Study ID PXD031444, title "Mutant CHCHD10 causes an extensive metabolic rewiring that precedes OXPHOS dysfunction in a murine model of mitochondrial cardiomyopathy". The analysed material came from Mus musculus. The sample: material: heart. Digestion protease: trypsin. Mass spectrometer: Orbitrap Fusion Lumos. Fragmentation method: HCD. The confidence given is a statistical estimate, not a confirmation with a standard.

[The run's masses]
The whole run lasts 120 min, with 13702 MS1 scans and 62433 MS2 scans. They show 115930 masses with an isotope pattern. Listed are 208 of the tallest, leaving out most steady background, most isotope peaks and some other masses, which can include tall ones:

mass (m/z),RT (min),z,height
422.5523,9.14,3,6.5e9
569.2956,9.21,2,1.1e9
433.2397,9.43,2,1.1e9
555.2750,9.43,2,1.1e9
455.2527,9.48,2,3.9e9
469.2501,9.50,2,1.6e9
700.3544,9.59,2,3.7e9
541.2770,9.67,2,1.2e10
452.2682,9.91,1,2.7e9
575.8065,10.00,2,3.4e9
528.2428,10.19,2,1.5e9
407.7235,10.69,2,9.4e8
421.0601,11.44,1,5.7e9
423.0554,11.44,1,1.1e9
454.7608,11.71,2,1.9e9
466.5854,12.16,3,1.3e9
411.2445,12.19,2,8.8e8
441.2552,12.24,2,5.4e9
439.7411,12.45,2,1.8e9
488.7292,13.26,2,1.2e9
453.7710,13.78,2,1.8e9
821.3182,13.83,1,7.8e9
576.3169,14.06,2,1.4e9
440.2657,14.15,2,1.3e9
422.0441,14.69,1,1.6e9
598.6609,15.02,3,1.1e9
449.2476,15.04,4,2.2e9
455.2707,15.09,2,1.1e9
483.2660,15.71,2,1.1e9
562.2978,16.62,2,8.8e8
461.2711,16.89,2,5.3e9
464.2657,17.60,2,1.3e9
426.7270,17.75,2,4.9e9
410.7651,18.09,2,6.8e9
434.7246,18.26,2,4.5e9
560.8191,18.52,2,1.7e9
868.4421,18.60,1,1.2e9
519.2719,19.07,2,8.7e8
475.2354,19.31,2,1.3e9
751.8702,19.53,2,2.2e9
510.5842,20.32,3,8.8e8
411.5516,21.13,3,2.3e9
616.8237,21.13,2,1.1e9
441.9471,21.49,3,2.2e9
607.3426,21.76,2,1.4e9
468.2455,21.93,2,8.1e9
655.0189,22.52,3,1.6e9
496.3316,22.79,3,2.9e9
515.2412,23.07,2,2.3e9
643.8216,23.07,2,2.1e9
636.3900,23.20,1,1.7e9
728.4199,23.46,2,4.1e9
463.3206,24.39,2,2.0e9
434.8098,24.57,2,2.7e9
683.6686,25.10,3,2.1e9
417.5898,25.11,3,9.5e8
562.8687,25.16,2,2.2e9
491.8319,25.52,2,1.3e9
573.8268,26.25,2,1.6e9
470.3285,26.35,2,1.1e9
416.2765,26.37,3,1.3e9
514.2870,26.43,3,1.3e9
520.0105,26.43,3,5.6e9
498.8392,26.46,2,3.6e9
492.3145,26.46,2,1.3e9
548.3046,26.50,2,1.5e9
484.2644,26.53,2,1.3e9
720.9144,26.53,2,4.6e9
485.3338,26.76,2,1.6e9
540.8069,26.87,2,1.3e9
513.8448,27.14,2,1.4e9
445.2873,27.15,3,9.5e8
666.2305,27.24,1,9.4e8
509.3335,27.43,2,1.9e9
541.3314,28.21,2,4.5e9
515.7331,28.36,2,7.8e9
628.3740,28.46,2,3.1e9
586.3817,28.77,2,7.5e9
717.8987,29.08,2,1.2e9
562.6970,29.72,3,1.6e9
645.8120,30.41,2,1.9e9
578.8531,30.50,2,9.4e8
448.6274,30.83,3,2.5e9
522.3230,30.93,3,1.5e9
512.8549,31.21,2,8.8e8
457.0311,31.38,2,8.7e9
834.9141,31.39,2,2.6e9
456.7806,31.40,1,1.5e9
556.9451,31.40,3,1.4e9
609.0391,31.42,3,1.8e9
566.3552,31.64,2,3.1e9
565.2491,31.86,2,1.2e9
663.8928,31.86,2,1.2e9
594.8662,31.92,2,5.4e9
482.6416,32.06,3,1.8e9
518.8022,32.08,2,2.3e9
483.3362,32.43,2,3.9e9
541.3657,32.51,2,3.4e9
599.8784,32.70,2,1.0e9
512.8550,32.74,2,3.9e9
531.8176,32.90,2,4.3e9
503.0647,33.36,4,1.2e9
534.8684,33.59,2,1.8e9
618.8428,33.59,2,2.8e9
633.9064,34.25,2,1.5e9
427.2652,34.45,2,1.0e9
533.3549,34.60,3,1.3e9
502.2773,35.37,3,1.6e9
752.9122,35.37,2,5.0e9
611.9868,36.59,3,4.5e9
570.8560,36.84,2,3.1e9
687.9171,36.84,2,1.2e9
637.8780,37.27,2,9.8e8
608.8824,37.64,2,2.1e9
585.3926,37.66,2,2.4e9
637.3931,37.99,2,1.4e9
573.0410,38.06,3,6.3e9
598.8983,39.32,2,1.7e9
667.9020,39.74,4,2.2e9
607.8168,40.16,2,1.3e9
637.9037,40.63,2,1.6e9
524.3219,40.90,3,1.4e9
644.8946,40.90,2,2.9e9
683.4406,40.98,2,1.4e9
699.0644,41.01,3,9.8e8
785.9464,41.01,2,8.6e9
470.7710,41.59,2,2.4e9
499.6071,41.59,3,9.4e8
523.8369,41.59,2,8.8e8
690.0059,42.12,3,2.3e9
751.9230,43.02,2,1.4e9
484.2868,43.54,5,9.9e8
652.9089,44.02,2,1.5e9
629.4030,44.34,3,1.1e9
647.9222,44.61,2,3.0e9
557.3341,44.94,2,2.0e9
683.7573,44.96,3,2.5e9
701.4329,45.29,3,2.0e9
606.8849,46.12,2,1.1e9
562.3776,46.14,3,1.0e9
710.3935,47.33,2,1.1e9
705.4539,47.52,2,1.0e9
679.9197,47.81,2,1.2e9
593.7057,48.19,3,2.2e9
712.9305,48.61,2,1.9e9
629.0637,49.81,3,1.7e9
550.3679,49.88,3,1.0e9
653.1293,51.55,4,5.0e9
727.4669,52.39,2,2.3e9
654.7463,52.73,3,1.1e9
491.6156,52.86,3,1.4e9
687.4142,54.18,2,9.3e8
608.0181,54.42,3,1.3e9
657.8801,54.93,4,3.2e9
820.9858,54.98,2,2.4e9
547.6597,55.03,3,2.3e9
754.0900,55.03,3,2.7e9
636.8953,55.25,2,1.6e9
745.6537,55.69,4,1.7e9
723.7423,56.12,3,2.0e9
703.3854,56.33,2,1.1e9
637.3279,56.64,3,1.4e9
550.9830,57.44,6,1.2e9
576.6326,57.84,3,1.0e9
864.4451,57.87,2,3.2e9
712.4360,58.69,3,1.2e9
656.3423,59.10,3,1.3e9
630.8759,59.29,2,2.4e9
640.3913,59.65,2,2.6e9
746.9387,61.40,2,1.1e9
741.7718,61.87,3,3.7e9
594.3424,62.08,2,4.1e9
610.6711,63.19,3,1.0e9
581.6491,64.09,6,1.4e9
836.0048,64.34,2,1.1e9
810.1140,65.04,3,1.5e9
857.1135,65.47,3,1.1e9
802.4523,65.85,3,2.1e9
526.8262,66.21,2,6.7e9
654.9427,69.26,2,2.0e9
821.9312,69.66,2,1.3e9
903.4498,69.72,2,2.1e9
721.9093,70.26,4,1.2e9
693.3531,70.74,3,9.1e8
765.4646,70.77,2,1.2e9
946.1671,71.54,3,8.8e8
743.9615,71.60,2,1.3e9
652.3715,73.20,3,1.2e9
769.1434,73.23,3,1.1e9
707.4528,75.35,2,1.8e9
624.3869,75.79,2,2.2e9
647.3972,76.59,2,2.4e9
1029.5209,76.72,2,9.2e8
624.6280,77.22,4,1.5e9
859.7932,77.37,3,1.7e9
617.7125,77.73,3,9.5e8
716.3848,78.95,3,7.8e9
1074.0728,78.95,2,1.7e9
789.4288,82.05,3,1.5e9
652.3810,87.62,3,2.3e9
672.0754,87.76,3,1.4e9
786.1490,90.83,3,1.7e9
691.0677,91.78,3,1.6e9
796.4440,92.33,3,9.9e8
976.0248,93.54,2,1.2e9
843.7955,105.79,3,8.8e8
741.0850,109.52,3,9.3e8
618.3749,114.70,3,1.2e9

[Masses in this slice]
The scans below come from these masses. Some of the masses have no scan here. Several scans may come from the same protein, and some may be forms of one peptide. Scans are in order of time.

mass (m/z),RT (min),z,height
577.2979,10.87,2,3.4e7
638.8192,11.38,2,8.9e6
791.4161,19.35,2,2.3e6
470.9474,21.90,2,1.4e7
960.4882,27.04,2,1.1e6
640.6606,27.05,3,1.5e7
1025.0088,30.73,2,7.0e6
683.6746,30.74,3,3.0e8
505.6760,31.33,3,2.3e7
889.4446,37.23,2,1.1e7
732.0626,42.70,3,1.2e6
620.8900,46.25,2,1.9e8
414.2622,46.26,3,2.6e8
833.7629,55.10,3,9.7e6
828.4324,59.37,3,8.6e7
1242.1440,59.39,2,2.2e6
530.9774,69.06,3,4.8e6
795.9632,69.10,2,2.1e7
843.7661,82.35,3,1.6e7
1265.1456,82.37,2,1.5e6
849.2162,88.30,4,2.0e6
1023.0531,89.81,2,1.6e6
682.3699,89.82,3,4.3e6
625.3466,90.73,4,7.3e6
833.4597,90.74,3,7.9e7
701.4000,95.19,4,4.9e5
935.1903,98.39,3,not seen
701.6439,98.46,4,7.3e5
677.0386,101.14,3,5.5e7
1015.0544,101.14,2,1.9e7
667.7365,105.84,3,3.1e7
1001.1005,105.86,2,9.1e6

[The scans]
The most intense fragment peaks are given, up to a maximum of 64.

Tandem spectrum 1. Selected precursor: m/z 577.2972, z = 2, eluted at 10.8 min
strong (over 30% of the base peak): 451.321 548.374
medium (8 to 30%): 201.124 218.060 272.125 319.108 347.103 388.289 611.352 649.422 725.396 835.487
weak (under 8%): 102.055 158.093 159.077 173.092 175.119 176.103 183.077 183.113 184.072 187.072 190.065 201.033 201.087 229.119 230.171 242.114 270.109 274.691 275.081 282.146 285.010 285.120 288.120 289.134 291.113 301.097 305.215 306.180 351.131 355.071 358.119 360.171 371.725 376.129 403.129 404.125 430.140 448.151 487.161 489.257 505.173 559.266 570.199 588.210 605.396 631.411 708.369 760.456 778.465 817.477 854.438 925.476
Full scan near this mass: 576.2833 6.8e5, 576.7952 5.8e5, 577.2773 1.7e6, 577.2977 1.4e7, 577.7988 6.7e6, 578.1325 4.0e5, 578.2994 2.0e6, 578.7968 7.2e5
Sequence: TGC[Carbamidomethyl]GETPK[TMTpro]
P(correct): 99%
Could also be: none close
Source protein: Sarcalumenin (Srl, Q7TQ48)
Identified fragments: 102.055 immonium E, 159.077 b2+, 187.072 internal GE, 190.065 internal GC[Carbamidomethyl]-CO, 218.060 internal GC[Carbamidomethyl], 270.109 internal GET-H2O, 275.081 internal GC[Carbamidomethyl]G, 288.120 internal GET, 291.113 a3+, 301.097 b3-H2O+, 305.215 intact tag, 319.108 b3+, 347.103 internal C[Carbamidomethyl]GE, 358.119 b4-H2O+, 376.129 b4+, 404.125 internal GC[Carbamidomethyl]GE, 448.151 internal C[Carbamidomethyl]GET, 451.321 y1+, 487.161 b5-H2O+, 489.257 y6-H2O++, 505.173 b5+, 548.374 y2+, 588.210 b6-H2O+, 631.411 y3-H2O+, 649.422 y3+, 760.456 y4-H2O+, 778.465 y4+, 817.477 y5-H2O+, 835.487 y5+

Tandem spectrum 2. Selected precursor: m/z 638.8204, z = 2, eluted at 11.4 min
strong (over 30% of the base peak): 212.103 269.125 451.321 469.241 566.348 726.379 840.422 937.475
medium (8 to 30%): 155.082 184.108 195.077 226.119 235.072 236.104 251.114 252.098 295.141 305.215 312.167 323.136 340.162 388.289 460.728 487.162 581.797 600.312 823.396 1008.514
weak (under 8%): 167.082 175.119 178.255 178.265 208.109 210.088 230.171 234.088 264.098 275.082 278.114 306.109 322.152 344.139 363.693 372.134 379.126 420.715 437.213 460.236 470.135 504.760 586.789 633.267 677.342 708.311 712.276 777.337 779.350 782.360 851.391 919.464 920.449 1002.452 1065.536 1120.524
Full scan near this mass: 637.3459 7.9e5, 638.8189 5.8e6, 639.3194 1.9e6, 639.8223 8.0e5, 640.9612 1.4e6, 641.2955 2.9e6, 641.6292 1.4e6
Sequence: NPGAPNC[Carbamidomethyl]DK[TMTpro]
P(correct): 99%
Could also be: none close
Source protein: Sarcalumenin (Srl, Q7TQ48)
Identified fragments: 155.082 internal PG, 184.108 a2+, 195.077 b2-NH3+, 212.103 b2+, 226.119 internal PGA, 251.114 b3-H2O+, 252.098 b3-NH3+, 269.125 b3+, 275.082 internal NC[Carbamidomethyl], 305.215 intact tag, 312.167 a4+, 322.152 b4-H2O+, 323.136 b4-NH3+, 340.162 b4+, 372.134 internal PNC[Carbamidomethyl], 420.715 y4++, 437.213 b5+, 451.321 y1+, 460.236 y5-H2O++, 460.728 y5-NH3++, 469.241 y5++, 487.162 internal PNC[Carbamidomethyl]D, 504.760 y6++, 566.348 y2+, 581.797 y8++, 726.379 y3+, 823.396 y4-NH3+, 840.422 y4+, 919.464 y5-H2O+, 920.449 y5-NH3+, 937.475 y5+, 1008.514 y6+, 1065.536 y7+

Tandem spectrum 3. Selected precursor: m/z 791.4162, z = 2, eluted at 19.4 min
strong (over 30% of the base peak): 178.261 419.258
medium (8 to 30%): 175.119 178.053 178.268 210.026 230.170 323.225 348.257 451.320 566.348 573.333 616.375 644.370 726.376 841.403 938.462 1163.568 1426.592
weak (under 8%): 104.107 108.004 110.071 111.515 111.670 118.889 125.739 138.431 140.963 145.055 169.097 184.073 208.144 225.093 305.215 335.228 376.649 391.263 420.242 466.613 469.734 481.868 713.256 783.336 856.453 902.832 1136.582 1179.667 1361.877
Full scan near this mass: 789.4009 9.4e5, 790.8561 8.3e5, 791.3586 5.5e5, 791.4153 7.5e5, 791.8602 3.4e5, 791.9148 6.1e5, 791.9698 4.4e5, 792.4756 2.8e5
Relative to scan 2, this peptide measures about 305.19 Da heavier. Shared peaks include scan 2's y1+, y2+ and y3+.
Sequence: [TMTpro]-NPGAPN[Deamidated]C[Carbamidomethyl]DK[TMTpro]
P(correct): 99%
Could also be: none close
Source protein: Sarcalumenin (Srl, Q7TQ48)
Identified fragments: 305.215 intact tag, 391.263 a1+, 419.258 b1+, 451.320 y1+, 469.734 y5++, 566.348 y2+, 573.333 b3+, 616.375 a4+, 644.370 b4+, 726.376 y3+, 841.403 y4+, 856.453 b6+, 938.462 y5+, 1163.568 y8+

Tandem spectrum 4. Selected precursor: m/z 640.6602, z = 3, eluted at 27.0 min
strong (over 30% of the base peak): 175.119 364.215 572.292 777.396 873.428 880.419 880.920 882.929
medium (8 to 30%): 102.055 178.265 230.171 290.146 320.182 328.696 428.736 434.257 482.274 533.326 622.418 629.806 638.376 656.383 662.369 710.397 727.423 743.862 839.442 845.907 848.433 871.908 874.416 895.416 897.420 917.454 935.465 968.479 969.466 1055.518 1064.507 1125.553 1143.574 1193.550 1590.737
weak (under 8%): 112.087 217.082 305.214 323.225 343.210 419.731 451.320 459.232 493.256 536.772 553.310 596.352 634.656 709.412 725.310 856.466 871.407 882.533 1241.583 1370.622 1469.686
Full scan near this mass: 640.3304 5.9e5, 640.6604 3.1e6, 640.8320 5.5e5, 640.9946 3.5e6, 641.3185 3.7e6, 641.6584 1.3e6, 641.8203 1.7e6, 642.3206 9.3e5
Sequence: [TMTpro]-EVEDASEEAPLRDR
P(correct): 99%
Could also be: none close
Source protein: Sarcalumenin (Srl, Q7TQ48)
Identified fragments: 102.055 immonium E, 112.087 immonium R-NH3, 175.119 y1+, 217.082 internal SE, 290.146 y2+, 305.214 intact tag, 320.182 y5-NH3++, 328.696 y5++, 364.215 y6++, 419.731 y7-H2O++, 428.736 y7++, 434.257 b1+, 482.274 internal PLRD, 493.256 y8++, 533.326 b2+, 536.772 y9++, 572.292 y10++, 629.806 y11++, 634.656 parent-H2O+++, 638.376 y5-H2O+, 656.383 y5+, 662.369 b3+, 709.412 y6-H2O+, 710.397 y6-NH3+, 727.423 y6+, 743.862 y13++, 777.396 b4+, 839.442 y7-NH3+, 848.433 b5+, 856.466 y7+, 873.428 b13++, 917.454 b6-H2O+, 935.465 b6+, 968.479 y8-NH3+, 1055.518 y9-NH3+, 1064.507 b7+, 1143.574 y10+, 1193.550 b8+, 1241.583 y11-NH3+, 1370.622 y12-NH3+, 1469.686 y13-NH3+

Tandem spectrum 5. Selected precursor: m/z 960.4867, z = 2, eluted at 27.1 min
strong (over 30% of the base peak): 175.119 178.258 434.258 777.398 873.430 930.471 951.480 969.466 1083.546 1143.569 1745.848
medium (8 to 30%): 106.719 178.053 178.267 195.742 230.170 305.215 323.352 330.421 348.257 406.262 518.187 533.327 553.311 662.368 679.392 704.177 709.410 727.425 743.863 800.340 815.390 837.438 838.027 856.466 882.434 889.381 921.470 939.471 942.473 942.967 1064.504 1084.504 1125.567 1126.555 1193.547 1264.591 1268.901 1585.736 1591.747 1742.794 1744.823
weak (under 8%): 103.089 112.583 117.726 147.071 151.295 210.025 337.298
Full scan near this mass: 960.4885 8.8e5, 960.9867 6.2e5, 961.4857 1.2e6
Same neutral mass as scan 4, at another charge and at about the same time. Shared peaks include that scan's b7+, b8+, b13++, y1+, y6+, y7+, y10+ and y13++.
Sequence: [TMTpro]-EVEDASEEAPLRDR
P(correct): 99%
Could also be: none close
Source protein: Sarcalumenin (Srl, Q7TQ48)
Identified fragments: 175.119 y1+, 305.215 intact tag, 406.262 a1+, 434.258 b1+, 533.327 b2+, 662.368 b3+, 709.410 y6-H2O+, 727.425 y6+, 743.863 y13++, 777.398 b4+, 856.466 y7+, 873.430 b13++, 951.480 parent-H2O++, 1064.504 b7+, 1125.567 y10-H2O+, 1126.555 y10-NH3+, 1143.569 y10+, 1193.547 b8+, 1264.591 b9+, 1745.848 b13+

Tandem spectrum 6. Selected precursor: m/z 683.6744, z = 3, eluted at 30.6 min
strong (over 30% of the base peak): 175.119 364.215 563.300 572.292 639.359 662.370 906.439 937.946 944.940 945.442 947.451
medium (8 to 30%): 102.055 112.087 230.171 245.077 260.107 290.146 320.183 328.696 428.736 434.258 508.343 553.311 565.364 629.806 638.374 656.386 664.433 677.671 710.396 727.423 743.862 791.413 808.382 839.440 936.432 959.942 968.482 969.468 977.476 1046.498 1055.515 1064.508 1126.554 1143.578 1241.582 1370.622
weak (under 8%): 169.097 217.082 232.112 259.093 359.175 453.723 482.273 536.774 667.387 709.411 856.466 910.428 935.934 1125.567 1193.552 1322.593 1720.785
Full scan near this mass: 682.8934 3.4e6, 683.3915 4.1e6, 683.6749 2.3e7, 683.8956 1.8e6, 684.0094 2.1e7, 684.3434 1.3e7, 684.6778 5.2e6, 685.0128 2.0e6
Compared with scan 5, the neutral mass is about 129.04 Da heavier. Recurring here: scan 5's b1+, y1+, y6+, y7+, y10+ and y13++. Moved by the same mass: scan 5's b2+ to 662.370 (b3+ here), b3+ to 791.413 (b4+ here), b4+ to 906.439 (b5+ here), b7+ to 1193.552 (b8+ here), b8+ to 1322.593 (b9+ here).
Sequence: [TMTpro]-EEVEDASEEAPLRDR
P(correct): 99%
Could also be: none close
Source protein: a variant or close relative of Sarcalumenin (Srl, Q7TQ48)
Identified fragments: 102.055 immonium E, 112.087 immonium R-NH3, 169.097 internal AP, 175.119 y1+, 217.082 internal SE, 245.077 internal ED, 259.093 internal EE, 290.146 y2+, 320.183 y5-NH3++, 328.696 y5++, 364.215 y6++, 428.736 y7++, 434.258 b1+, 482.273 internal PLRD, 536.774 y9++, 563.300 b2+, 572.292 y10++, 629.806 y11++, 638.374 y5-H2O+, 639.359 y5-NH3+, 656.386 y5+, 662.370 b3+, 677.671 parent-H2O+++, 709.411 y6-H2O+, 710.396 y6-NH3+, 727.423 y6+, 743.862 y13++, 791.413 b4+, 808.382 y14++, 839.440 y7-NH3+, 856.466 y7+, 906.439 b5+, 937.946 b14++, 968.482 y8-NH3+, 977.476 b6+, 1046.498 b7-H2O+, 1055.515 y9-NH3+, 1064.508 b7+, 1125.567 y10-H2O+, 1126.554 y10-NH3+, 1143.578 y10+, 1193.552 b8+, 1241.582 y11-NH3+, 1322.593 b9+, 1370.622 y12-NH3+

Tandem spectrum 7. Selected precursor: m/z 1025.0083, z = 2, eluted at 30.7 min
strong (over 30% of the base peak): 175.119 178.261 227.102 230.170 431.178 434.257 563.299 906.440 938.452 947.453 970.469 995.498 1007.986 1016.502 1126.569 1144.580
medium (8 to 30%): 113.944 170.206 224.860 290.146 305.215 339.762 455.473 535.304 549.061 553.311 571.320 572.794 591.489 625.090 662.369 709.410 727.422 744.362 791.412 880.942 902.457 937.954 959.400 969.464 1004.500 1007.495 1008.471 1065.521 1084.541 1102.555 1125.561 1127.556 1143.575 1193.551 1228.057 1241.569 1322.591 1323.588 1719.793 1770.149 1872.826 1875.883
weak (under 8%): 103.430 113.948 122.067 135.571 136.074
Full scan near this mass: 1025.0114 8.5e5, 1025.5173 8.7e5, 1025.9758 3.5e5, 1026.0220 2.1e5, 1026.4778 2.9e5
Same neutral mass as scan 6, at another charge and at about the same time. The peaks in common include scan 6's b5+, b8+, b9+, b14++, y1+, y2+, y6+ and y10+.
Sequence: [TMTpro]-EEVEDASEEAPLRDR
P(correct): 99%
Could also be: none close
Source protein: a variant or close relative of Sarcalumenin (Srl, Q7TQ48)
Identified fragments: 175.119 y1+, 290.146 y2+, 305.215 intact tag, 434.257 b1+, 535.304 a2+, 563.299 b2+, 662.369 b3+, 709.410 y6-H2O+, 727.422 y6+, 791.412 b4+, 906.440 b5+, 937.954 b14++, 1016.502 parent-NH3++, 1125.561 y10-H2O+, 1143.575 y10+, 1193.551 b8+, 1241.569 y11-NH3+, 1322.591 b9+

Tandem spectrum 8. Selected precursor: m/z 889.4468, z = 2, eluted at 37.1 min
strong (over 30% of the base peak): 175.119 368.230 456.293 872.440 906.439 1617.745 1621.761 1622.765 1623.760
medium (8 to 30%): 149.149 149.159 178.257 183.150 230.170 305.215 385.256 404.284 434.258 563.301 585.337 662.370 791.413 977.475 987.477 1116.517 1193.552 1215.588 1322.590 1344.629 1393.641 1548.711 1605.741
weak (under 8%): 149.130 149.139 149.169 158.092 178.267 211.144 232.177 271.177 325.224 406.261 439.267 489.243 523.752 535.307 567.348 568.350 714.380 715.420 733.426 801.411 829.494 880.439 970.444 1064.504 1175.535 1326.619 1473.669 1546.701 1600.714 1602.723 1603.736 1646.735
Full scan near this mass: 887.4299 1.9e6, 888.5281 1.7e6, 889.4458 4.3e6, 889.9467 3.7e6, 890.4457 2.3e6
Compared with scan 6, this peptide measures about 271.12 Da lighter. Recurring here: scan 6's b3+, b4+, b5+, b6+, b7+, b8+, b9+ and y1+. Shifted by that mass: scan 6's y5+ to 385.256 (y3+ here), y6+ to 456.293 (y4+ here), y7+ to 585.337 (y5+ here), y10+ to 872.440 (y8+ here).
Sequence: [TMTpro]-EEVEDASEEAPLR
P(correct): 99%
Could also be: none close
Source protein: a variant or close relative of Sarcalumenin (Srl, Q7TQ48)
Identified fragments: 158.092 y1-NH3+, 175.119 y1+, 183.150 internal PL-CO, 211.144 internal PL, 271.177 y2-NH3+, 305.215 intact tag, 368.230 y3-NH3+, 385.256 y3+, 406.261 a1+, 434.258 b1+, 439.267 y4-NH3+, 456.293 y4+, 535.307 a2+, 563.301 b2+, 585.337 y5+, 662.370 b3+, 714.380 y6+, 791.413 b4+, 801.411 y7+, 872.440 y8+, 880.439 parent-H2O++, 906.439 b5+, 970.444 y9-NH3+, 977.475 b6+, 987.477 y9+, 1064.504 b7+, 1116.517 y10+, 1175.535 b8-H2O+, 1193.552 b8+, 1215.588 y11+, 1322.590 b9+, 1326.619 y12-H2O+, 1344.629 y12+, 1393.641 b10+

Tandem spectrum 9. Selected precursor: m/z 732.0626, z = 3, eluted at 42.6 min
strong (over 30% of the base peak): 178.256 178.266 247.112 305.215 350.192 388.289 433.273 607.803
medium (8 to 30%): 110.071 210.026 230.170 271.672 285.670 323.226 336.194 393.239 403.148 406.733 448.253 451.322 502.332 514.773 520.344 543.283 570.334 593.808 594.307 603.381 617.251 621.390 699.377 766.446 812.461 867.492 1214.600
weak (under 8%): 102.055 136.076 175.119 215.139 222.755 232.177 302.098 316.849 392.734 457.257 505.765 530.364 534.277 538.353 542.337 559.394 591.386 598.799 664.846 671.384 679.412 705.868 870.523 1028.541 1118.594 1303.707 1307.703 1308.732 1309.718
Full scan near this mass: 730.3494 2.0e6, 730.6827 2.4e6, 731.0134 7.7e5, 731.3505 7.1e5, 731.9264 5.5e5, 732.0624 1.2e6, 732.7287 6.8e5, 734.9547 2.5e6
Sequence: [TMTpro]-QHEITDGEITSK[TMTpro]PM
P(correct): 99%
Could also be: none close
Source protein: Sarcalumenin (Srl, Q7TQ48)
Identified fragments: 102.055 immonium E, 110.071 immonium H, 215.139 internal IT, 247.112 y2+, 285.670 b2++, 302.098 internal DGE, 305.215 intact tag, 350.192 b3++, 403.148 internal TDGE, 406.733 b4++, 433.273 b1+, 448.253 b5-H2O++, 457.257 b5++, 502.332 internal SK[TMTpro]-H2O, 505.765 b6-H2O++, 514.773 b6++, 520.344 internal SK[TMTpro], 530.364 internal K[TMTpro]P, 534.277 b7-H2O++, 542.337 a2+, 543.283 b7++, 570.334 b2+, 598.799 b8-H2O++, 603.381 internal TSK[TMTpro]-H2O, 607.803 b8++, 621.390 internal TSK[TMTpro], 671.384 a3+, 679.412 y3+, 699.377 b3+, 705.868 b10-H2O++, 766.446 y4+, 812.461 b4+, 867.492 y5+, 1028.541 b6+, 1214.600 b8+

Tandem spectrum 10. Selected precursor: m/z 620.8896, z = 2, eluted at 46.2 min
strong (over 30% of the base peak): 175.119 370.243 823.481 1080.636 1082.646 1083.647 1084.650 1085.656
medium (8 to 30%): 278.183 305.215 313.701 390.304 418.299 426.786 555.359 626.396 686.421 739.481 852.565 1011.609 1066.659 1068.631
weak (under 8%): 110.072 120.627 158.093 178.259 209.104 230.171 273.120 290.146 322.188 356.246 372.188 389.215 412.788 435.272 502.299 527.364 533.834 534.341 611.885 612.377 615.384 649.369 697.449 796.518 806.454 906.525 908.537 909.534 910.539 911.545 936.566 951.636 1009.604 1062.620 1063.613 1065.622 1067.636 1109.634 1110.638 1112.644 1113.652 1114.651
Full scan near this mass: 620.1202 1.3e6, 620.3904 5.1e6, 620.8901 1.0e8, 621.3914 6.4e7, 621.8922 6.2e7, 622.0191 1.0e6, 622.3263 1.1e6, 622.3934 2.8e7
Sequence: [TMTpro]-IHALLVDR
P(correct): 99%
Could also be: none close
Source protein: Sarcalumenin (Srl, Q7TQ48)
Identified fragments: 110.072 immonium H, 158.093 y1-NH3+, 175.119 y1+, 209.104 internal HA, 273.120 y2-NH3+, 290.146 y2+, 305.215 intact tag, 322.188 internal HAL, 370.243 b4++, 372.188 y3-NH3+, 389.215 y3+, 390.304 a1+, 418.299 b1+, 426.786 b5++, 435.272 internal HALL, 502.299 y4+, 527.364 a2+, 533.834 b7++, 555.359 b2+, 611.885 parent-H2O++, 612.377 parent-NH3++, 615.384 y5+, 626.396 b3+, 686.421 y6+, 739.481 b4+, 806.454 y7-NH3+, 823.481 y7+, 852.565 b5+, 951.636 b6+, 1066.659 b7+

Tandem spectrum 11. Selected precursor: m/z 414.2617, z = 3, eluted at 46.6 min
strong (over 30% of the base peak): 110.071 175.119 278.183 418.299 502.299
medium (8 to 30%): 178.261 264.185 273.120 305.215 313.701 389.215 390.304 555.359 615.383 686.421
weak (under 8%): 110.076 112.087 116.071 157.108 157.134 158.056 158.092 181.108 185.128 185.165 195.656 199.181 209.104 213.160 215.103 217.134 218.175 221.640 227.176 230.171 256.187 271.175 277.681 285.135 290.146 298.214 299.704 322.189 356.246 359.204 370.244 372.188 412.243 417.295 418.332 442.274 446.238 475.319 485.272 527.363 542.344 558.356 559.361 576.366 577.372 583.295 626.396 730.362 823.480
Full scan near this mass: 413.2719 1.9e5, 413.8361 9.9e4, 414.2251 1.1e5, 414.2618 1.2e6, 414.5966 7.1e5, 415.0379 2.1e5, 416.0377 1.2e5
The same neutral mass as scan 10, in a different charge state and at about the same time. Shared peaks include that scan's b4++, y1+, y2+, y3+, y4+, y5+, y6+ and y7+.
Sequence: [TMTpro]-IHALLVDR
P(correct): 99%
Could also be: none close
Source protein: Sarcalumenin (Srl, Q7TQ48)
Identified fragments: 110.071 immonium H, 112.087 immonium R-NH3, 157.108 y1-H2O+, 157.134 internal AL-CO, 158.092 y1-NH3+, 175.119 y1+, 181.108 internal HA-CO, 185.128 internal AL, 185.165 internal LV-CO, 199.181 internal LL-CO, 209.104 internal HA, 213.160 internal LV, 215.103 internal VD, 227.176 internal LL, 273.120 y2-NH3+, 278.183 b2++, 290.146 y2+, 298.214 internal ALL, 305.215 intact tag, 313.701 b3++, 322.189 internal HAL, 370.244 b4++, 372.188 y3-NH3+, 389.215 y3+, 390.304 a1+, 412.243 y7++, 418.299 b1+, 485.272 y4-NH3+, 502.299 y4+, 527.363 a2+, 555.359 b2+, 615.383 y5+, 626.396 b3+, 686.421 y6+, 823.480 y7+

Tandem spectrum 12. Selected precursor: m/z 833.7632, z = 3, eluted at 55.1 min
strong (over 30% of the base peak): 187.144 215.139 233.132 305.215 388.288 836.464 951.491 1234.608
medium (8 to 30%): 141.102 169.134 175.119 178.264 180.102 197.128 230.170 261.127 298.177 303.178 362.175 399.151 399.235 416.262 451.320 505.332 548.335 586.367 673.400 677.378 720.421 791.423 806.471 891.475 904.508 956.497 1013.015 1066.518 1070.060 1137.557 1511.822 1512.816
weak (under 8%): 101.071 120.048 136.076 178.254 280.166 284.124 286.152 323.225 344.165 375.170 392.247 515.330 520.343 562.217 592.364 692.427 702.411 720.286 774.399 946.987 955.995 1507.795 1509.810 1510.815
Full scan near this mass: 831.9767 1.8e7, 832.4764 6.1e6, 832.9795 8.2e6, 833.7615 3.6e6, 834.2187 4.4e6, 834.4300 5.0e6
Sequence: TLM[Oxidation]LNEDK[TMTpro]PADDYSAVLQR
P(correct): 99%
Could also be: none close
Source protein: Sarcalumenin (Srl, Q7TQ48)
Identified fragments: 101.071 immonium Q, 136.076 immonium Y, 175.119 y1+, 187.144 a2+, 197.128 b2-H2O+, 215.139 b2+, 233.132 internal LM[Oxidation]-CO, 261.127 internal LM[Oxidation], 284.124 internal PAD, 286.152 y2-NH3+, 298.177 b3-CH4SO+, 303.178 y2+, 305.215 intact tag, 344.165 b3-H2O+, 362.175 b3+, 375.170 internal M[Oxidation]LN, 399.151 internal PADD, 399.235 y3-NH3+, 416.262 y3+, 515.330 y4+, 520.343 internal DK[TMTpro]-CO, 548.335 internal DK[TMTpro], 562.217 internal PADDY, 586.367 y5+, 673.400 y6+, 677.378 internal EDK[TMTpro], 791.423 internal NEDK[TMTpro], 836.464 y7+, 891.475 y13++, 946.987 y14-H2O++, 951.491 y8+, 955.995 y14++, 956.497 y14++ 13C, 1013.015 y15++, 1066.518 y9+, 1137.557 y10+, 1234.608 y11+

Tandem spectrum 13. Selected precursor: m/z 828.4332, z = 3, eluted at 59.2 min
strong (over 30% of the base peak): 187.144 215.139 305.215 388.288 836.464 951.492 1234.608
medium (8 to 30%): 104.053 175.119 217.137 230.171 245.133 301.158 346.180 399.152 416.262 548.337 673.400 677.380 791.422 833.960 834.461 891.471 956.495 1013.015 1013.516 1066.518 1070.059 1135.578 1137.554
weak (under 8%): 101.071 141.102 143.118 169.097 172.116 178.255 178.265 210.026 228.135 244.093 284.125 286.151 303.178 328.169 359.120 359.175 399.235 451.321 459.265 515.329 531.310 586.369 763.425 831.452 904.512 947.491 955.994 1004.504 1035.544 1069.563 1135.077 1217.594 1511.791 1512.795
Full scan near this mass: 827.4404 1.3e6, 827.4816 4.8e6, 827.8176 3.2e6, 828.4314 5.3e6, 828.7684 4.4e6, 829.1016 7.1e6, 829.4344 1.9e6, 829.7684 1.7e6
Compared with scan 12, this peptide measures about 15.99 Da lighter. Shared peaks include that scan's y7+, y8+, y9+, y10+, y11+, y13++, y14++ and y15++. Shifted by that mass: scan 12's b3+ to 346.180.
Sequence: TLMLNEDK[TMTpro]PADDYSAVLQR
P(correct): 99%
Could also be: none close
Source protein: Sarcalumenin (Srl, Q7TQ48)
Identified fragments: 101.071 immonium Q, 104.053 immonium M, 141.102 internal PA-CO, 169.097 internal PA, 175.119 y1+, 187.144 a2+, 215.139 b2+, 217.137 internal LM-CO, 228.135 internal LN, 244.093 internal NE, 245.133 internal LM, 284.125 internal PAD, 286.151 y2-NH3+, 303.178 y2+, 305.215 intact tag, 328.169 b3-H2O+, 346.180 b3+, 359.120 internal NED, 359.175 internal MLN, 399.152 internal PADD, 399.235 y3-NH3+, 416.262 y3+, 459.265 b4+, 515.329 y4+, 548.337 internal DK[TMTpro], 586.369 y5+, 673.400 y6+, 677.380 internal EDK[TMTpro], 791.422 internal NEDK[TMTpro], 833.960 y12++, 834.461 y12++ 13C, 836.464 y7+, 891.471 y13++, 951.492 y8+, 955.994 y14++, 1004.504 y15-NH3++, 1013.015 y15++, 1013.516 y15++ 13C, 1066.518 y9+, 1069.563 y16++, 1135.077 y17++, 1135.578 y17++ 13C, 1137.554 y10+, 1234.608 y11+

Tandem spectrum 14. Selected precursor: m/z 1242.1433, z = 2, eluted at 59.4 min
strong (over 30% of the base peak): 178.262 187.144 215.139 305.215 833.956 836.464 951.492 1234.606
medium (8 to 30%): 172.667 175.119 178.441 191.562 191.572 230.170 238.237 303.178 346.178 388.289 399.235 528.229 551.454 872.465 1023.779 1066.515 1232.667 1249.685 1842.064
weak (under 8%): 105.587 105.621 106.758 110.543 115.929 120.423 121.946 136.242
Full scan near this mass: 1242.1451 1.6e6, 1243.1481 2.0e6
The same neutral mass as scan 13, in a different charge state and at about the same time. Shared peaks include that scan's b3+, y1+, y2+, y7+, y8+, y9+, y11+ and y12++.
Sequence: TLMLNEDK[TMTpro]PADDYSAVLQR
P(correct): 99%
Could also be: none close
Source protein: Sarcalumenin (Srl, Q7TQ48)
Identified fragments: 175.119 y1+, 187.144 a2+, 215.139 b2+, 303.178 y2+, 305.215 intact tag, 346.178 b3+, 399.235 y3-NH3+, 833.956 y12++, 836.464 y7+, 951.492 y8+, 1066.515 y9+, 1232.667 b8-NH3+, 1234.606 y11+, 1249.685 b8+

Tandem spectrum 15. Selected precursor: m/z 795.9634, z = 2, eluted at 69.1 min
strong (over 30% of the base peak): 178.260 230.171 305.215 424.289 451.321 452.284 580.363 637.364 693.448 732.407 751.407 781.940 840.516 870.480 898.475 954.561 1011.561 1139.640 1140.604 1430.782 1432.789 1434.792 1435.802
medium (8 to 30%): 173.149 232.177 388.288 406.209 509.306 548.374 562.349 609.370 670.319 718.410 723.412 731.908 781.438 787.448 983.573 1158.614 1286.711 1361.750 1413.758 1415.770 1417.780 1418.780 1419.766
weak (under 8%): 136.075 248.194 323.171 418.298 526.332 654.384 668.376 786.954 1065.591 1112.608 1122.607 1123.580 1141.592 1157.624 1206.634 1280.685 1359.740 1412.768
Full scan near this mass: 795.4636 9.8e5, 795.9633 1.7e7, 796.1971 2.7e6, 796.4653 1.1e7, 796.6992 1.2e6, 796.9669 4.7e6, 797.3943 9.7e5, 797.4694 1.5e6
Sequence: [TMTpro]-FGQNFLEK[TMTpro]
P(correct): 99%
Could also be: none close
Source protein: Sarcalumenin (Srl, Q7TQ48)
Identified fragments: 305.215 intact tag, 424.289 a1+, 451.321 y1+, 452.284 b1+, 509.306 b2+, 562.349 y2-H2O+, 580.363 y2+, 609.370 a3+, 637.364 b3+, 693.448 y3+, 723.412 a4+, 751.407 b4+, 786.954 parent-H2O++, 787.448 parent-NH3++, 840.516 y4+, 870.480 a5+, 898.475 b5+, 954.561 y5+, 1011.561 b6+, 1065.591 y6-NH3+, 1112.608 a7+, 1123.580 b7-NH3+, 1139.640 y7+, 1140.604 b7+

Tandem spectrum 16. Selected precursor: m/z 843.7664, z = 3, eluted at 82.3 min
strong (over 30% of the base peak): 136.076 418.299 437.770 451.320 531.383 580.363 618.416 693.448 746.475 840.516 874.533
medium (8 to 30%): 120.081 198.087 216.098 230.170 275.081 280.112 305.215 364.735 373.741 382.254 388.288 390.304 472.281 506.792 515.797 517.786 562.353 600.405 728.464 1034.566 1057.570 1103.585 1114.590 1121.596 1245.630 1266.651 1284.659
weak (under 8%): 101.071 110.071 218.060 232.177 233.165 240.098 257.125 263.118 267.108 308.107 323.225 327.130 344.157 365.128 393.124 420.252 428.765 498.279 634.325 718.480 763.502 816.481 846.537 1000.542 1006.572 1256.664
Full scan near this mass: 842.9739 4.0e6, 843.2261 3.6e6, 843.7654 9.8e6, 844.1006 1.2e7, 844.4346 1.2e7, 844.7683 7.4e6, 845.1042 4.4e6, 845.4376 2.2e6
Sequence: [TMTpro]-LLSQQC[Carbamidomethyl]SYMGGC[Carbamidomethyl]FLEK[TMTpro]
P(correct): 99%
Could also be: none close
Source protein: Sarcalumenin (Srl, Q7TQ48)
Identified fragments: 101.071 immonium Q, 120.081 immonium F, 136.076 immonium Y, 198.087 internal SQ-H2O, 216.098 internal SQ, 218.060 internal GC[Carbamidomethyl], 257.125 internal QQ, 275.081 internal GGC[Carbamidomethyl], 280.112 internal C[Carbamidomethyl]F-CO, 305.215 intact tag, 308.107 internal C[Carbamidomethyl]F, 344.157 internal SQQ, 365.128 internal GC[Carbamidomethyl]F, 390.304 a1+, 418.299 b1+, 451.320 y1+, 531.383 b2+, 562.353 y2-H2O+, 580.363 y2+, 600.405 b3-H2O+, 618.416 b3+, 693.448 y3+, 718.480 a4+, 728.464 b4-H2O+, 746.475 b4+, 840.516 y4+, 846.537 a5+, 874.533 b5+, 1000.542 y5+, 1006.572 a6+, 1034.566 b6+, 1057.570 y6+, 1103.585 b7-H2O+, 1114.590 y7+, 1121.596 b7+, 1245.630 y8+, 1256.664 a8+, 1266.651 b8-H2O+, 1284.659 b8+

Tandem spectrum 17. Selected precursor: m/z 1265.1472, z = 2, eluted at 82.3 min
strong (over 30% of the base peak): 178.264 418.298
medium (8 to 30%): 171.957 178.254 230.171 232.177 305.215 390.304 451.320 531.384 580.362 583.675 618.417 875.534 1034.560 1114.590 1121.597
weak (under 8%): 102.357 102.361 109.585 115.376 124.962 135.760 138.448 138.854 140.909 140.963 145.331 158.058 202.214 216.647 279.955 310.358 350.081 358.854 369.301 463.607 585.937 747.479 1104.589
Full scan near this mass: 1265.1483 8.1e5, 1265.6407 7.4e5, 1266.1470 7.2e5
The same neutral mass as scan 16, in a different charge state and at about the same time. The peaks in common include scan 16's b1+, b2+, b3+, b6+, b7+, y1+, y2+ and y7+.
Sequence: [TMTpro]-LLSQQC[Carbamidomethyl]SYMGGC[Carbamidomethyl]FLEK[TMTpro]
P(correct): 99%
Could also be: none close
Source protein: Sarcalumenin (Srl, Q7TQ48)
Identified fragments: 305.215 intact tag, 390.304 a1+, 418.298 b1+, 451.320 y1+, 531.384 b2+, 580.362 y2+, 618.417 b3+, 1034.560 b6+, 1114.590 y7+, 1121.597 b7+

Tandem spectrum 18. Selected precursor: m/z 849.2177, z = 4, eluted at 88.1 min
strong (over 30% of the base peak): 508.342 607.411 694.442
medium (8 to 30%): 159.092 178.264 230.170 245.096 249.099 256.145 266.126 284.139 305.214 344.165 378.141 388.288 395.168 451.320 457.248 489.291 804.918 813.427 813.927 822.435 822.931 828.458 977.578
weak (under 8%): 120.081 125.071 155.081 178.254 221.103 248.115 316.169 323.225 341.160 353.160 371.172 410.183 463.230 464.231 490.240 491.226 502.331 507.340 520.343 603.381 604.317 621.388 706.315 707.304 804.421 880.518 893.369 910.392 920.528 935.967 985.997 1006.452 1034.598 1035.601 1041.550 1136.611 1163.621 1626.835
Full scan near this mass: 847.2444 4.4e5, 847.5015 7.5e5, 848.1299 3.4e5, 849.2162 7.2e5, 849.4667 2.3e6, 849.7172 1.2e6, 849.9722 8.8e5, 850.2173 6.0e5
Sequence: QHEITDGEITSK[TMTpro]PM[Oxidation]VLFLGPWSVGK[TMTpro]
P(correct): 80%
Could also be: QHEITDGEITSK[TMTpro]P[Oxidation]MVLFLGPWSVGK[TMTpro] 10%
The fragments leave the site open.
Source protein: Sarcalumenin (Srl, Q7TQ48)
Identified fragments (top candidate): 120.081 immonium F, 155.081 internal GP, 159.092 immonium W, 245.096 internal PM[Oxidation], 248.115 b2-H2O+, 249.099 b2-NH3+, 256.145 internal PW-CO, 266.126 b2+, 284.139 internal PW, 305.214 intact tag, 341.160 internal GPW, 344.165 internal PM[Oxidation]V, 353.160 internal PWS-H2O, 371.172 internal PWS, 378.141 b3-NH3+, 395.168 b3+, 451.320 y1+, 457.248 internal PM[Oxidation]VL, 489.291 y6++, 490.240 b4-H2O+, 491.226 b4-NH3+, 502.331 internal SK[TMTpro]-H2O, 508.342 y2+, 520.343 internal SK[TMTpro], 603.381 internal TSK[TMTpro]-H2O, 604.317 internal PM[Oxidation]VLF, 607.411 y3+, 621.388 internal TSK[TMTpro], 694.442 y4+, 706.315 b6-H2O+, 707.304 b6-NH3+, 813.427 b12-H2O++, 813.927 b12-NH3++, 822.435 b12++, 822.931 b12++ 13C, 880.518 y5+, 893.369 b8-NH3+, 910.392 b8+, 935.967 b14-NH3++, 977.578 y6+, 1006.452 b9-NH3+, 1034.598 y7+, 1035.601 y7+ 13C, 1041.550 b16-H2O++, 1626.835 b12-NH3+

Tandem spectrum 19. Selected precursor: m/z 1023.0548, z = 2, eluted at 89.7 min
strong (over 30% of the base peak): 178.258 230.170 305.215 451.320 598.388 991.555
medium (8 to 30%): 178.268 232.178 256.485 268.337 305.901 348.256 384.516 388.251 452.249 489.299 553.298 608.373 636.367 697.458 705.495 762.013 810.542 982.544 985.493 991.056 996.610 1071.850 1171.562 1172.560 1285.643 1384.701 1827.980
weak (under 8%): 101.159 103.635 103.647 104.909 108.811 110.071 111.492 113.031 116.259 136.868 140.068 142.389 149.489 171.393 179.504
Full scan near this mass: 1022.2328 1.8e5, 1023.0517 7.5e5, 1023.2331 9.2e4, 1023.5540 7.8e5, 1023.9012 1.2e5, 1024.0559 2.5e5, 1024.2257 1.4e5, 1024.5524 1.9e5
Sequence: [TMTpro]-M[Oxidation]TFFSDGELVFK[TMTpro]
P(correct): 99%
Could also be: none close
Source protein: Sarcalumenin (Srl, Q7TQ48)
Identified fragments: 305.215 intact tag, 451.320 y1+, 452.249 b1+, 489.299 b2-CH4SO+, 553.298 b2+, 598.388 y2+, 636.367 b3-CH4SO+, 697.458 y3+, 810.542 y4+, 985.493 b6-CH4SO+, 991.056 parent-CH4SO++, 996.610 y6+, 1171.562 b8-CH4SO+, 1172.560 b8-CH4SO+ 13C

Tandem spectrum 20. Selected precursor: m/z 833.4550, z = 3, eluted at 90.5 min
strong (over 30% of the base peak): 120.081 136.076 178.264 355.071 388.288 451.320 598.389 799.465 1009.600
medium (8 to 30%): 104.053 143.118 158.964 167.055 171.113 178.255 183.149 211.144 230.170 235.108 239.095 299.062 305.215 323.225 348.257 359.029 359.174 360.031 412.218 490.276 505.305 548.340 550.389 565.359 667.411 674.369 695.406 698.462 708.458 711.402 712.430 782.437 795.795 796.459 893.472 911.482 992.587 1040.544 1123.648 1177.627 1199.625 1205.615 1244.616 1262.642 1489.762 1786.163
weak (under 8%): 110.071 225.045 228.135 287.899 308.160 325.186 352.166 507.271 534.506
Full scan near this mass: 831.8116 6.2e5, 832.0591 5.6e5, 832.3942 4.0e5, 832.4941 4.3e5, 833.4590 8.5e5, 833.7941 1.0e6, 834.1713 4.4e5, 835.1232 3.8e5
Sequence: EAYK[TMTpro]DFFGINPISNFK[TMTpro]
P(correct): 99%
Could also be: none close
Source protein: Sarcalumenin (Srl, Q7TQ48)
Identified fragments: 120.081 immonium F, 136.076 immonium Y, 143.118 internal GI-CO, 171.113 internal GI, 183.149 internal PI-CO, 211.144 internal PI, 228.135 internal IN, 235.108 internal AY, 305.215 intact tag, 325.186 internal INP, 352.166 internal FFG, 412.218 internal NPIS, 451.320 y1+, 505.305 y6++, 548.340 internal K[TMTpro]D, 598.389 y2+, 667.411 internal AYK[TMTpro], 695.406 y3-NH3+, 711.402 internal YK[TMTpro]D, 712.430 y3+, 782.437 y4-NH3+, 796.459 b4+, 799.465 y4+, 893.472 b5-H2O+, 911.482 b5+, 992.587 y6-NH3+, 1009.600 y6+, 1040.544 b6-H2O+, 1123.648 y7+, 1177.627 a7+, 1205.615 b7+, 1244.616 b8-H2O+, 1262.642 b8+, 1489.762 b10+

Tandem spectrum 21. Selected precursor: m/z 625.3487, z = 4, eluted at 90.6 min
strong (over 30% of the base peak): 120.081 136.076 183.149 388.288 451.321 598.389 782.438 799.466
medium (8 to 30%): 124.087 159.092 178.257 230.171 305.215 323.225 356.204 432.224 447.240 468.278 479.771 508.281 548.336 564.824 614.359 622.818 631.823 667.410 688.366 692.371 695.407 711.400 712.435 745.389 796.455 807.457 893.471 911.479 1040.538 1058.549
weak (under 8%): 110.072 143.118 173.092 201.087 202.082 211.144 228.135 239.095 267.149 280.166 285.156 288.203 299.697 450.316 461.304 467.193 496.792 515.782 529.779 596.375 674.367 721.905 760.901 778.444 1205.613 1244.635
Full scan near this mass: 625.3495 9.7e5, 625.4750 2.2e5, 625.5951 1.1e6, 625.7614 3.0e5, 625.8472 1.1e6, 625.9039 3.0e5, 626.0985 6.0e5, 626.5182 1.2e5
Same neutral mass as scan 20, in a different charge state and at about the same time. Shared peaks include that scan's b4+, b5+, b7+, y1+, y2+, y3+ and y4+.
Sequence: EAYK[TMTpro]DFFGINPISNFK[TMTpro]
P(correct): 99%
Could also be: none close
Source protein: Sarcalumenin (Srl, Q7TQ48)
Identified fragments: 120.081 immonium F, 136.076 immonium Y, 173.092 a2+, 183.149 internal PI-CO, 201.087 b2+, 202.082 internal SN, 211.144 internal PI, 228.135 internal IN, 285.156 internal GIN, 299.697 y2++, 305.215 intact tag, 432.224 internal FGIN, 447.240 b5-H2O++, 451.321 y1+, 467.193 internal DFFG, 496.792 y6-NH3++, 529.779 b6++, 548.336 internal K[TMTpro]D, 596.375 internal YK[TMTpro], 598.389 y2+, 622.818 b8-H2O++, 631.823 b8++, 667.410 internal AYK[TMTpro], 688.366 b9++, 695.407 y3-NH3+, 711.400 internal YK[TMTpro]D, 712.435 y3+, 745.389 b10++, 778.444 b4-H2O+, 782.438 y4-NH3+, 796.455 b4+, 799.466 y4+, 893.471 b5-H2O+, 911.479 b5+, 1040.538 b6-H2O+, 1058.549 b6+, 1205.613 b7+, 1244.635 b8-H2O+

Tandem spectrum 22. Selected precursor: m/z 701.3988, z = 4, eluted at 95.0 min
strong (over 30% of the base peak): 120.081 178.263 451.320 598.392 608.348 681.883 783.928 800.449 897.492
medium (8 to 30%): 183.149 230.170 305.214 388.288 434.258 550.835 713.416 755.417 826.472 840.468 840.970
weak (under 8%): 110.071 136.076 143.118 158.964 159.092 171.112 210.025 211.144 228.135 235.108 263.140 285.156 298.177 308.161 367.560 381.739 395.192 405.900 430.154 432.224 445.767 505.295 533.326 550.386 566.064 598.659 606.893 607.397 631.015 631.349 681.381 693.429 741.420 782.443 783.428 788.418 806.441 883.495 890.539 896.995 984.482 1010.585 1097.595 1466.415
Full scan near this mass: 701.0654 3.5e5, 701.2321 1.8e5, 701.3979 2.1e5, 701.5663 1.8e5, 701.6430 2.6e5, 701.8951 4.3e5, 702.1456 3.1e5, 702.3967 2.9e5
Relative to scan 21, this peptide measures about 304.20 Da heavier. Shared peaks include that scan's y1+ and y2+. Shifted by that mass, divided by the ion's charge: scan 21's b2+ to 505.295, b6++ to 681.883, b8++ to 783.928, b9++ to 840.468, b10++ to 897.492.
Sequence: [TMTpro]-EAYK[TMTpro]DFFGINPISNFK[TMTpro]
P(correct): 99%
Could also be: none close
Source protein: Sarcalumenin (Srl, Q7TQ48)
Identified fragments: 120.081 immonium F, 136.076 immonium Y, 143.118 internal GI-CO, 171.112 internal GI, 183.149 internal PI-CO, 211.144 internal PI, 228.135 internal IN, 235.108 internal AY, 285.156 internal GIN, 298.177 internal PIS, 305.214 intact tag, 432.224 internal FGIN, 434.258 b1+, 451.320 y1+, 505.295 b2+, 550.835 b4++, 598.392 y2+, 608.348 b5++, 681.883 b6++, 755.417 b7++, 782.443 y4-NH3+, 783.928 b8++, 840.468 b9++, 840.970 b9++ 13C, 897.492 b10++

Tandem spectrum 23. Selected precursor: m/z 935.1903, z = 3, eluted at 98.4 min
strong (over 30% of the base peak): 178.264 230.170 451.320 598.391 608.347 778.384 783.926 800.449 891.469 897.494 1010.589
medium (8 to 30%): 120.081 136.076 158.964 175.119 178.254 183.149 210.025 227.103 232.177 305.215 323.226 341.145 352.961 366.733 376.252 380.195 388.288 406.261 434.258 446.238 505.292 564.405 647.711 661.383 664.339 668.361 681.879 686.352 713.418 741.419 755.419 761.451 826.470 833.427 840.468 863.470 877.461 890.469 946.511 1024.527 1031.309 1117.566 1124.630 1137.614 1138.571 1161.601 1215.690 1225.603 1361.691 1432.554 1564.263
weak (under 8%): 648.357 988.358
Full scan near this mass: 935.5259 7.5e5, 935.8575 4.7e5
Against scan 22, the neutral mass is about 0.98 Da heavier. Recurring here: that scan's b5++, b6++, b7++, b8++, b9++, b10++, y1+ and y2+.
Sequence: [TMTpro]-EAYK[TMTpro]DFFGINPISN[Deamidated]FK[TMTpro]
P(correct): 99%
Could also be: none close
Source protein: Sarcalumenin (Srl, Q7TQ48)
Identified fragments: 120.081 immonium F, 136.076 immonium Y, 305.215 intact tag, 406.261 a1+, 434.258 b1+, 451.320 y1+, 505.292 b2+, 598.391 y2+, 608.347 b5++, 668.361 b3+, 681.879 b6++, 713.418 y3+, 755.419 b7++, 783.926 b8++, 800.449 y4+, 840.468 b9++, 897.494 b10++, 1010.589 y6+, 1124.630 y7+, 1215.690 b5+

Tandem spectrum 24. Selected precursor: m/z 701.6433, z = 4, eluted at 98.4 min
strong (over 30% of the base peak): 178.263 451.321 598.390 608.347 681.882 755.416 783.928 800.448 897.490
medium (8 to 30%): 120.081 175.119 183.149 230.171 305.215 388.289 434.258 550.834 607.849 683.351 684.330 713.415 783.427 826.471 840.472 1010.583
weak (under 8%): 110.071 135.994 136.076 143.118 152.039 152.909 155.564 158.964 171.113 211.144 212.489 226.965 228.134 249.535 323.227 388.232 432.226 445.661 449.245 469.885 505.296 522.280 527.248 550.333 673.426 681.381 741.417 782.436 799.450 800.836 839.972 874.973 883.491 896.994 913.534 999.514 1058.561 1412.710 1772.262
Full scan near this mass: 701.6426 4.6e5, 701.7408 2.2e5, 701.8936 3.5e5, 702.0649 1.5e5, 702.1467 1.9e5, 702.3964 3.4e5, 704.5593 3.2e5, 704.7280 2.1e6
The same neutral mass as scan 23, at another charge and at about the same time. Recurring here: that scan's b8++, b9++, b10++, y1+, y2+, y3+, y4+ and y6+.
Sequence: [TMTpro]-EAYK[TMTpro]DFFGINPISN[Deamidated]FK[TMTpro]
P(correct): 99%
Could also be: none close
Source protein: Sarcalumenin (Srl, Q7TQ48)
Identified fragments: 120.081 immonium F, 136.076 immonium Y, 143.118 internal GI-CO, 171.113 internal GI, 183.149 internal PI-CO, 211.144 internal PI, 228.134 internal IN, 305.215 intact tag, 432.226 internal FGIN, 434.258 b1+, 451.321 y1+, 505.296 b2+, 550.834 b4++, 598.390 y2+, 608.347 b5++, 681.882 b6++, 713.415 y3+, 755.416 b7++, 782.436 y4-H2O+, 783.427 y4-NH3+, 783.928 b8++, 800.448 y4+, 840.472 b9++, 897.490 b10++, 913.534 y5+, 1010.583 y6+

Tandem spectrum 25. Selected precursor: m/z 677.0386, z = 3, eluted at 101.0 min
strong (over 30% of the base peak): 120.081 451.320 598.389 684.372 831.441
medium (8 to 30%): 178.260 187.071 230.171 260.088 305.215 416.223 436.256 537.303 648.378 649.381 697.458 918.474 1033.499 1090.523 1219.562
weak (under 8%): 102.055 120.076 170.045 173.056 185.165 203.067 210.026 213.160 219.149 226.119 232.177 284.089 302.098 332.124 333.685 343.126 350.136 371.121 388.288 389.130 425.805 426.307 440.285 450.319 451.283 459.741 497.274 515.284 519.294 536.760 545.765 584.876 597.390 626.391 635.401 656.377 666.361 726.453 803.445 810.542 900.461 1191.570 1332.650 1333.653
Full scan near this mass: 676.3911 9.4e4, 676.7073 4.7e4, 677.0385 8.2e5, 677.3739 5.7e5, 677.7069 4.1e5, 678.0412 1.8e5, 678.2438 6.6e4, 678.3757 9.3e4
Against scan 19, the neutral mass is about 16.00 Da lighter. The peaks in common include that scan's y1+, y2+, y3+ and y4+. Shifted by that mass: scan 19's b1+ to 436.256, b2+ to 537.303.
Sequence: [TMTpro]-MTFFSDGELVFK[TMTpro]
P(correct): 99%
Could also be: none close
Source protein: Sarcalumenin (Srl, Q7TQ48)
Identified fragments: 102.055 immonium E, 120.081 immonium F, 173.056 internal DG, 185.165 internal LV-CO, 187.071 internal GE, 203.067 internal SD, 213.160 internal LV, 260.088 internal SDG, 284.089 internal DGE-H2O, 302.098 internal DGE, 305.215 intact tag, 332.124 internal FSD-H2O, 350.136 internal FSD, 389.130 internal SDGE, 436.256 b1+, 451.320 y1+, 519.294 b2-H2O+, 537.303 b2+, 598.389 y2+, 656.377 a3+, 666.361 b3-H2O+, 684.372 b3+, 697.458 y3+, 803.445 a4+, 810.542 y4+, 831.441 b4+, 900.461 b5-H2O+, 918.474 b5+, 1033.499 b6+, 1090.523 b7+, 1191.570 a8+, 1219.562 b8+, 1332.650 b9+, 1333.653 b9+ 13C

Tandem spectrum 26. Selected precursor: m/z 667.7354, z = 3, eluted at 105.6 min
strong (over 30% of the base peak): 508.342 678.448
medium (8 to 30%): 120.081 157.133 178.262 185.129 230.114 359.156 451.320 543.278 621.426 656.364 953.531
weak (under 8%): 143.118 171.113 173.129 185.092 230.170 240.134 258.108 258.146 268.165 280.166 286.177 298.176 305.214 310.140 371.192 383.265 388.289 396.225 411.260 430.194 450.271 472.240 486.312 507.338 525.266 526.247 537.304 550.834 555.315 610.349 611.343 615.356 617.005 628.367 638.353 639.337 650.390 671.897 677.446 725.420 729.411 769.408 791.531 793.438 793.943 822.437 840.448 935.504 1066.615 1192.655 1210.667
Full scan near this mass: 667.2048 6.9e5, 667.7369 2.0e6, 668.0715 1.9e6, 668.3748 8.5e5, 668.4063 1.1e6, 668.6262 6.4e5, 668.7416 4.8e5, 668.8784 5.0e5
Sequence: AITQELPSLLGSIGLGK[TMTpro]
P(correct): 99%
Could also be: none close
Source protein: Sarcalumenin (Srl, Q7TQ48)
Identified fragments: 143.118 internal LG-CO, 157.133 a2+, 171.113 internal LG, 185.092 internal PS, 185.129 b2+, 230.114 internal TQ, 240.134 internal LGS-H2O, 258.108 internal QE, 258.146 internal LGS, 268.165 b3-H2O+, 280.166 internal LPS-H2O, 286.177 b3+, 298.176 internal LPS, 305.214 intact tag, 359.156 internal TQE, 371.192 internal QEL, 396.225 b4-H2O+, 411.260 internal LPSL, 451.320 y1+, 472.240 internal ITQE, 508.342 y2+, 525.266 b5-H2O+, 526.247 b5-NH3+, 543.278 b5+, 555.315 internal PSLLGS, 621.426 y3+, 628.367 a6+, 638.353 b6-H2O+, 639.337 b6-NH3+, 656.364 b6+, 678.448 y4+, 791.531 y5+, 822.437 b8-H2O+, 840.448 b8+, 953.531 b9+, 1066.615 b10+, 1192.655 b12-H2O+, 1210.667 b12+

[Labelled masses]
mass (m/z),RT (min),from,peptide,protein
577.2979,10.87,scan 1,TGC[Carbamidomethyl]GETPK[TMTpro],Srl
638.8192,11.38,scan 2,NPGAPNC[Carbamidomethyl]DK[TMTpro],Srl
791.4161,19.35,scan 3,[TMTpro]-NPGAPN[Deamidated]C[Carbamidomethyl]DK[TMTpro],Srl
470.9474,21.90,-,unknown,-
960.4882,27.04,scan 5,[TMTpro]-EVEDASEEAPLRDR,Srl
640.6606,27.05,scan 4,[TMTpro]-EVEDASEEAPLRDR,Srl
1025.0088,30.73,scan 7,[TMTpro]-EEVEDASEEAPLRDR,a variant or close relative of Srl
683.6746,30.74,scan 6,[TMTpro]-EEVEDASEEAPLRDR,a variant or close relative of Srl
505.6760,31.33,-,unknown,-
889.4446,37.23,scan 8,[TMTpro]-EEVEDASEEAPLR,a variant or close relative of Srl
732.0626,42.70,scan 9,[TMTpro]-QHEITDGEITSK[TMTpro]PM,Srl
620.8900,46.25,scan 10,[TMTpro]-IHALLVDR,Srl
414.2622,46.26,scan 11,[TMTpro]-IHALLVDR,Srl
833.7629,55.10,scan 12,TLM[Oxidation]LNEDK[TMTpro]PADDYSAVLQR,Srl
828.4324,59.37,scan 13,TLMLNEDK[TMTpro]PADDYSAVLQR,Srl
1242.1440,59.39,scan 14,TLMLNEDK[TMTpro]PADDYSAVLQR,Srl
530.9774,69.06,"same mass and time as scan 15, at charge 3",[TMTpro]-FGQNFLEK[TMTpro],Srl
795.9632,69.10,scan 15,[TMTpro]-FGQNFLEK[TMTpro],Srl
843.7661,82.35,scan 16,[TMTpro]-LLSQQC[Carbamidomethyl]SYMGGC[Carbamidomethyl]FLEK[TMTpro],Srl
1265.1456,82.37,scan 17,[TMTpro]-LLSQQC[Carbamidomethyl]SYMGGC[Carbamidomethyl]FLEK[TMTpro],Srl
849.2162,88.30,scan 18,QHEITDGEITSK[TMTpro]PM[Oxidation]VLFLGPWSVGK[TMTpro] (site uncertain),Srl
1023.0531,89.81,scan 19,[TMTpro]-M[Oxidation]TFFSDGELVFK[TMTpro],Srl
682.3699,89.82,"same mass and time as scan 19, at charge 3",[TMTpro]-M[Oxidation]TFFSDGELVFK[TMTpro],Srl
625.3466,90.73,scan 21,EAYK[TMTpro]DFFGINPISNFK[TMTpro],Srl
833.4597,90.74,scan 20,EAYK[TMTpro]DFFGINPISNFK[TMTpro],Srl
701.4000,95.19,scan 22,[TMTpro]-EAYK[TMTpro]DFFGINPISNFK[TMTpro],Srl
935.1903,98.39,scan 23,[TMTpro]-EAYK[TMTpro]DFFGINPISN[Deamidated]FK[TMTpro],Srl
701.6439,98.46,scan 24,[TMTpro]-EAYK[TMTpro]DFFGINPISN[Deamidated]FK[TMTpro],Srl
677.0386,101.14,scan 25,[TMTpro]-MTFFSDGELVFK[TMTpro],Srl
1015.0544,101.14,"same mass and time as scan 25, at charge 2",[TMTpro]-MTFFSDGELVFK[TMTpro],Srl
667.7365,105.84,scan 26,AITQELPSLLGSIGLGK[TMTpro],Srl
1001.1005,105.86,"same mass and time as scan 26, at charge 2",AITQELPSLLGSIGLGK[TMTpro],Srl

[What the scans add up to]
- Scans 1, 2, 3, 4, 5, 6, 7, 8, 9, 10, 11, 12, 13, 14, 15, 16, 17, 18, 19, 20, 21, 22, 23, 24, 25 and 26: 14 peptides of Sarcalumenin (Srl, Q7TQ48) or of its close relatives.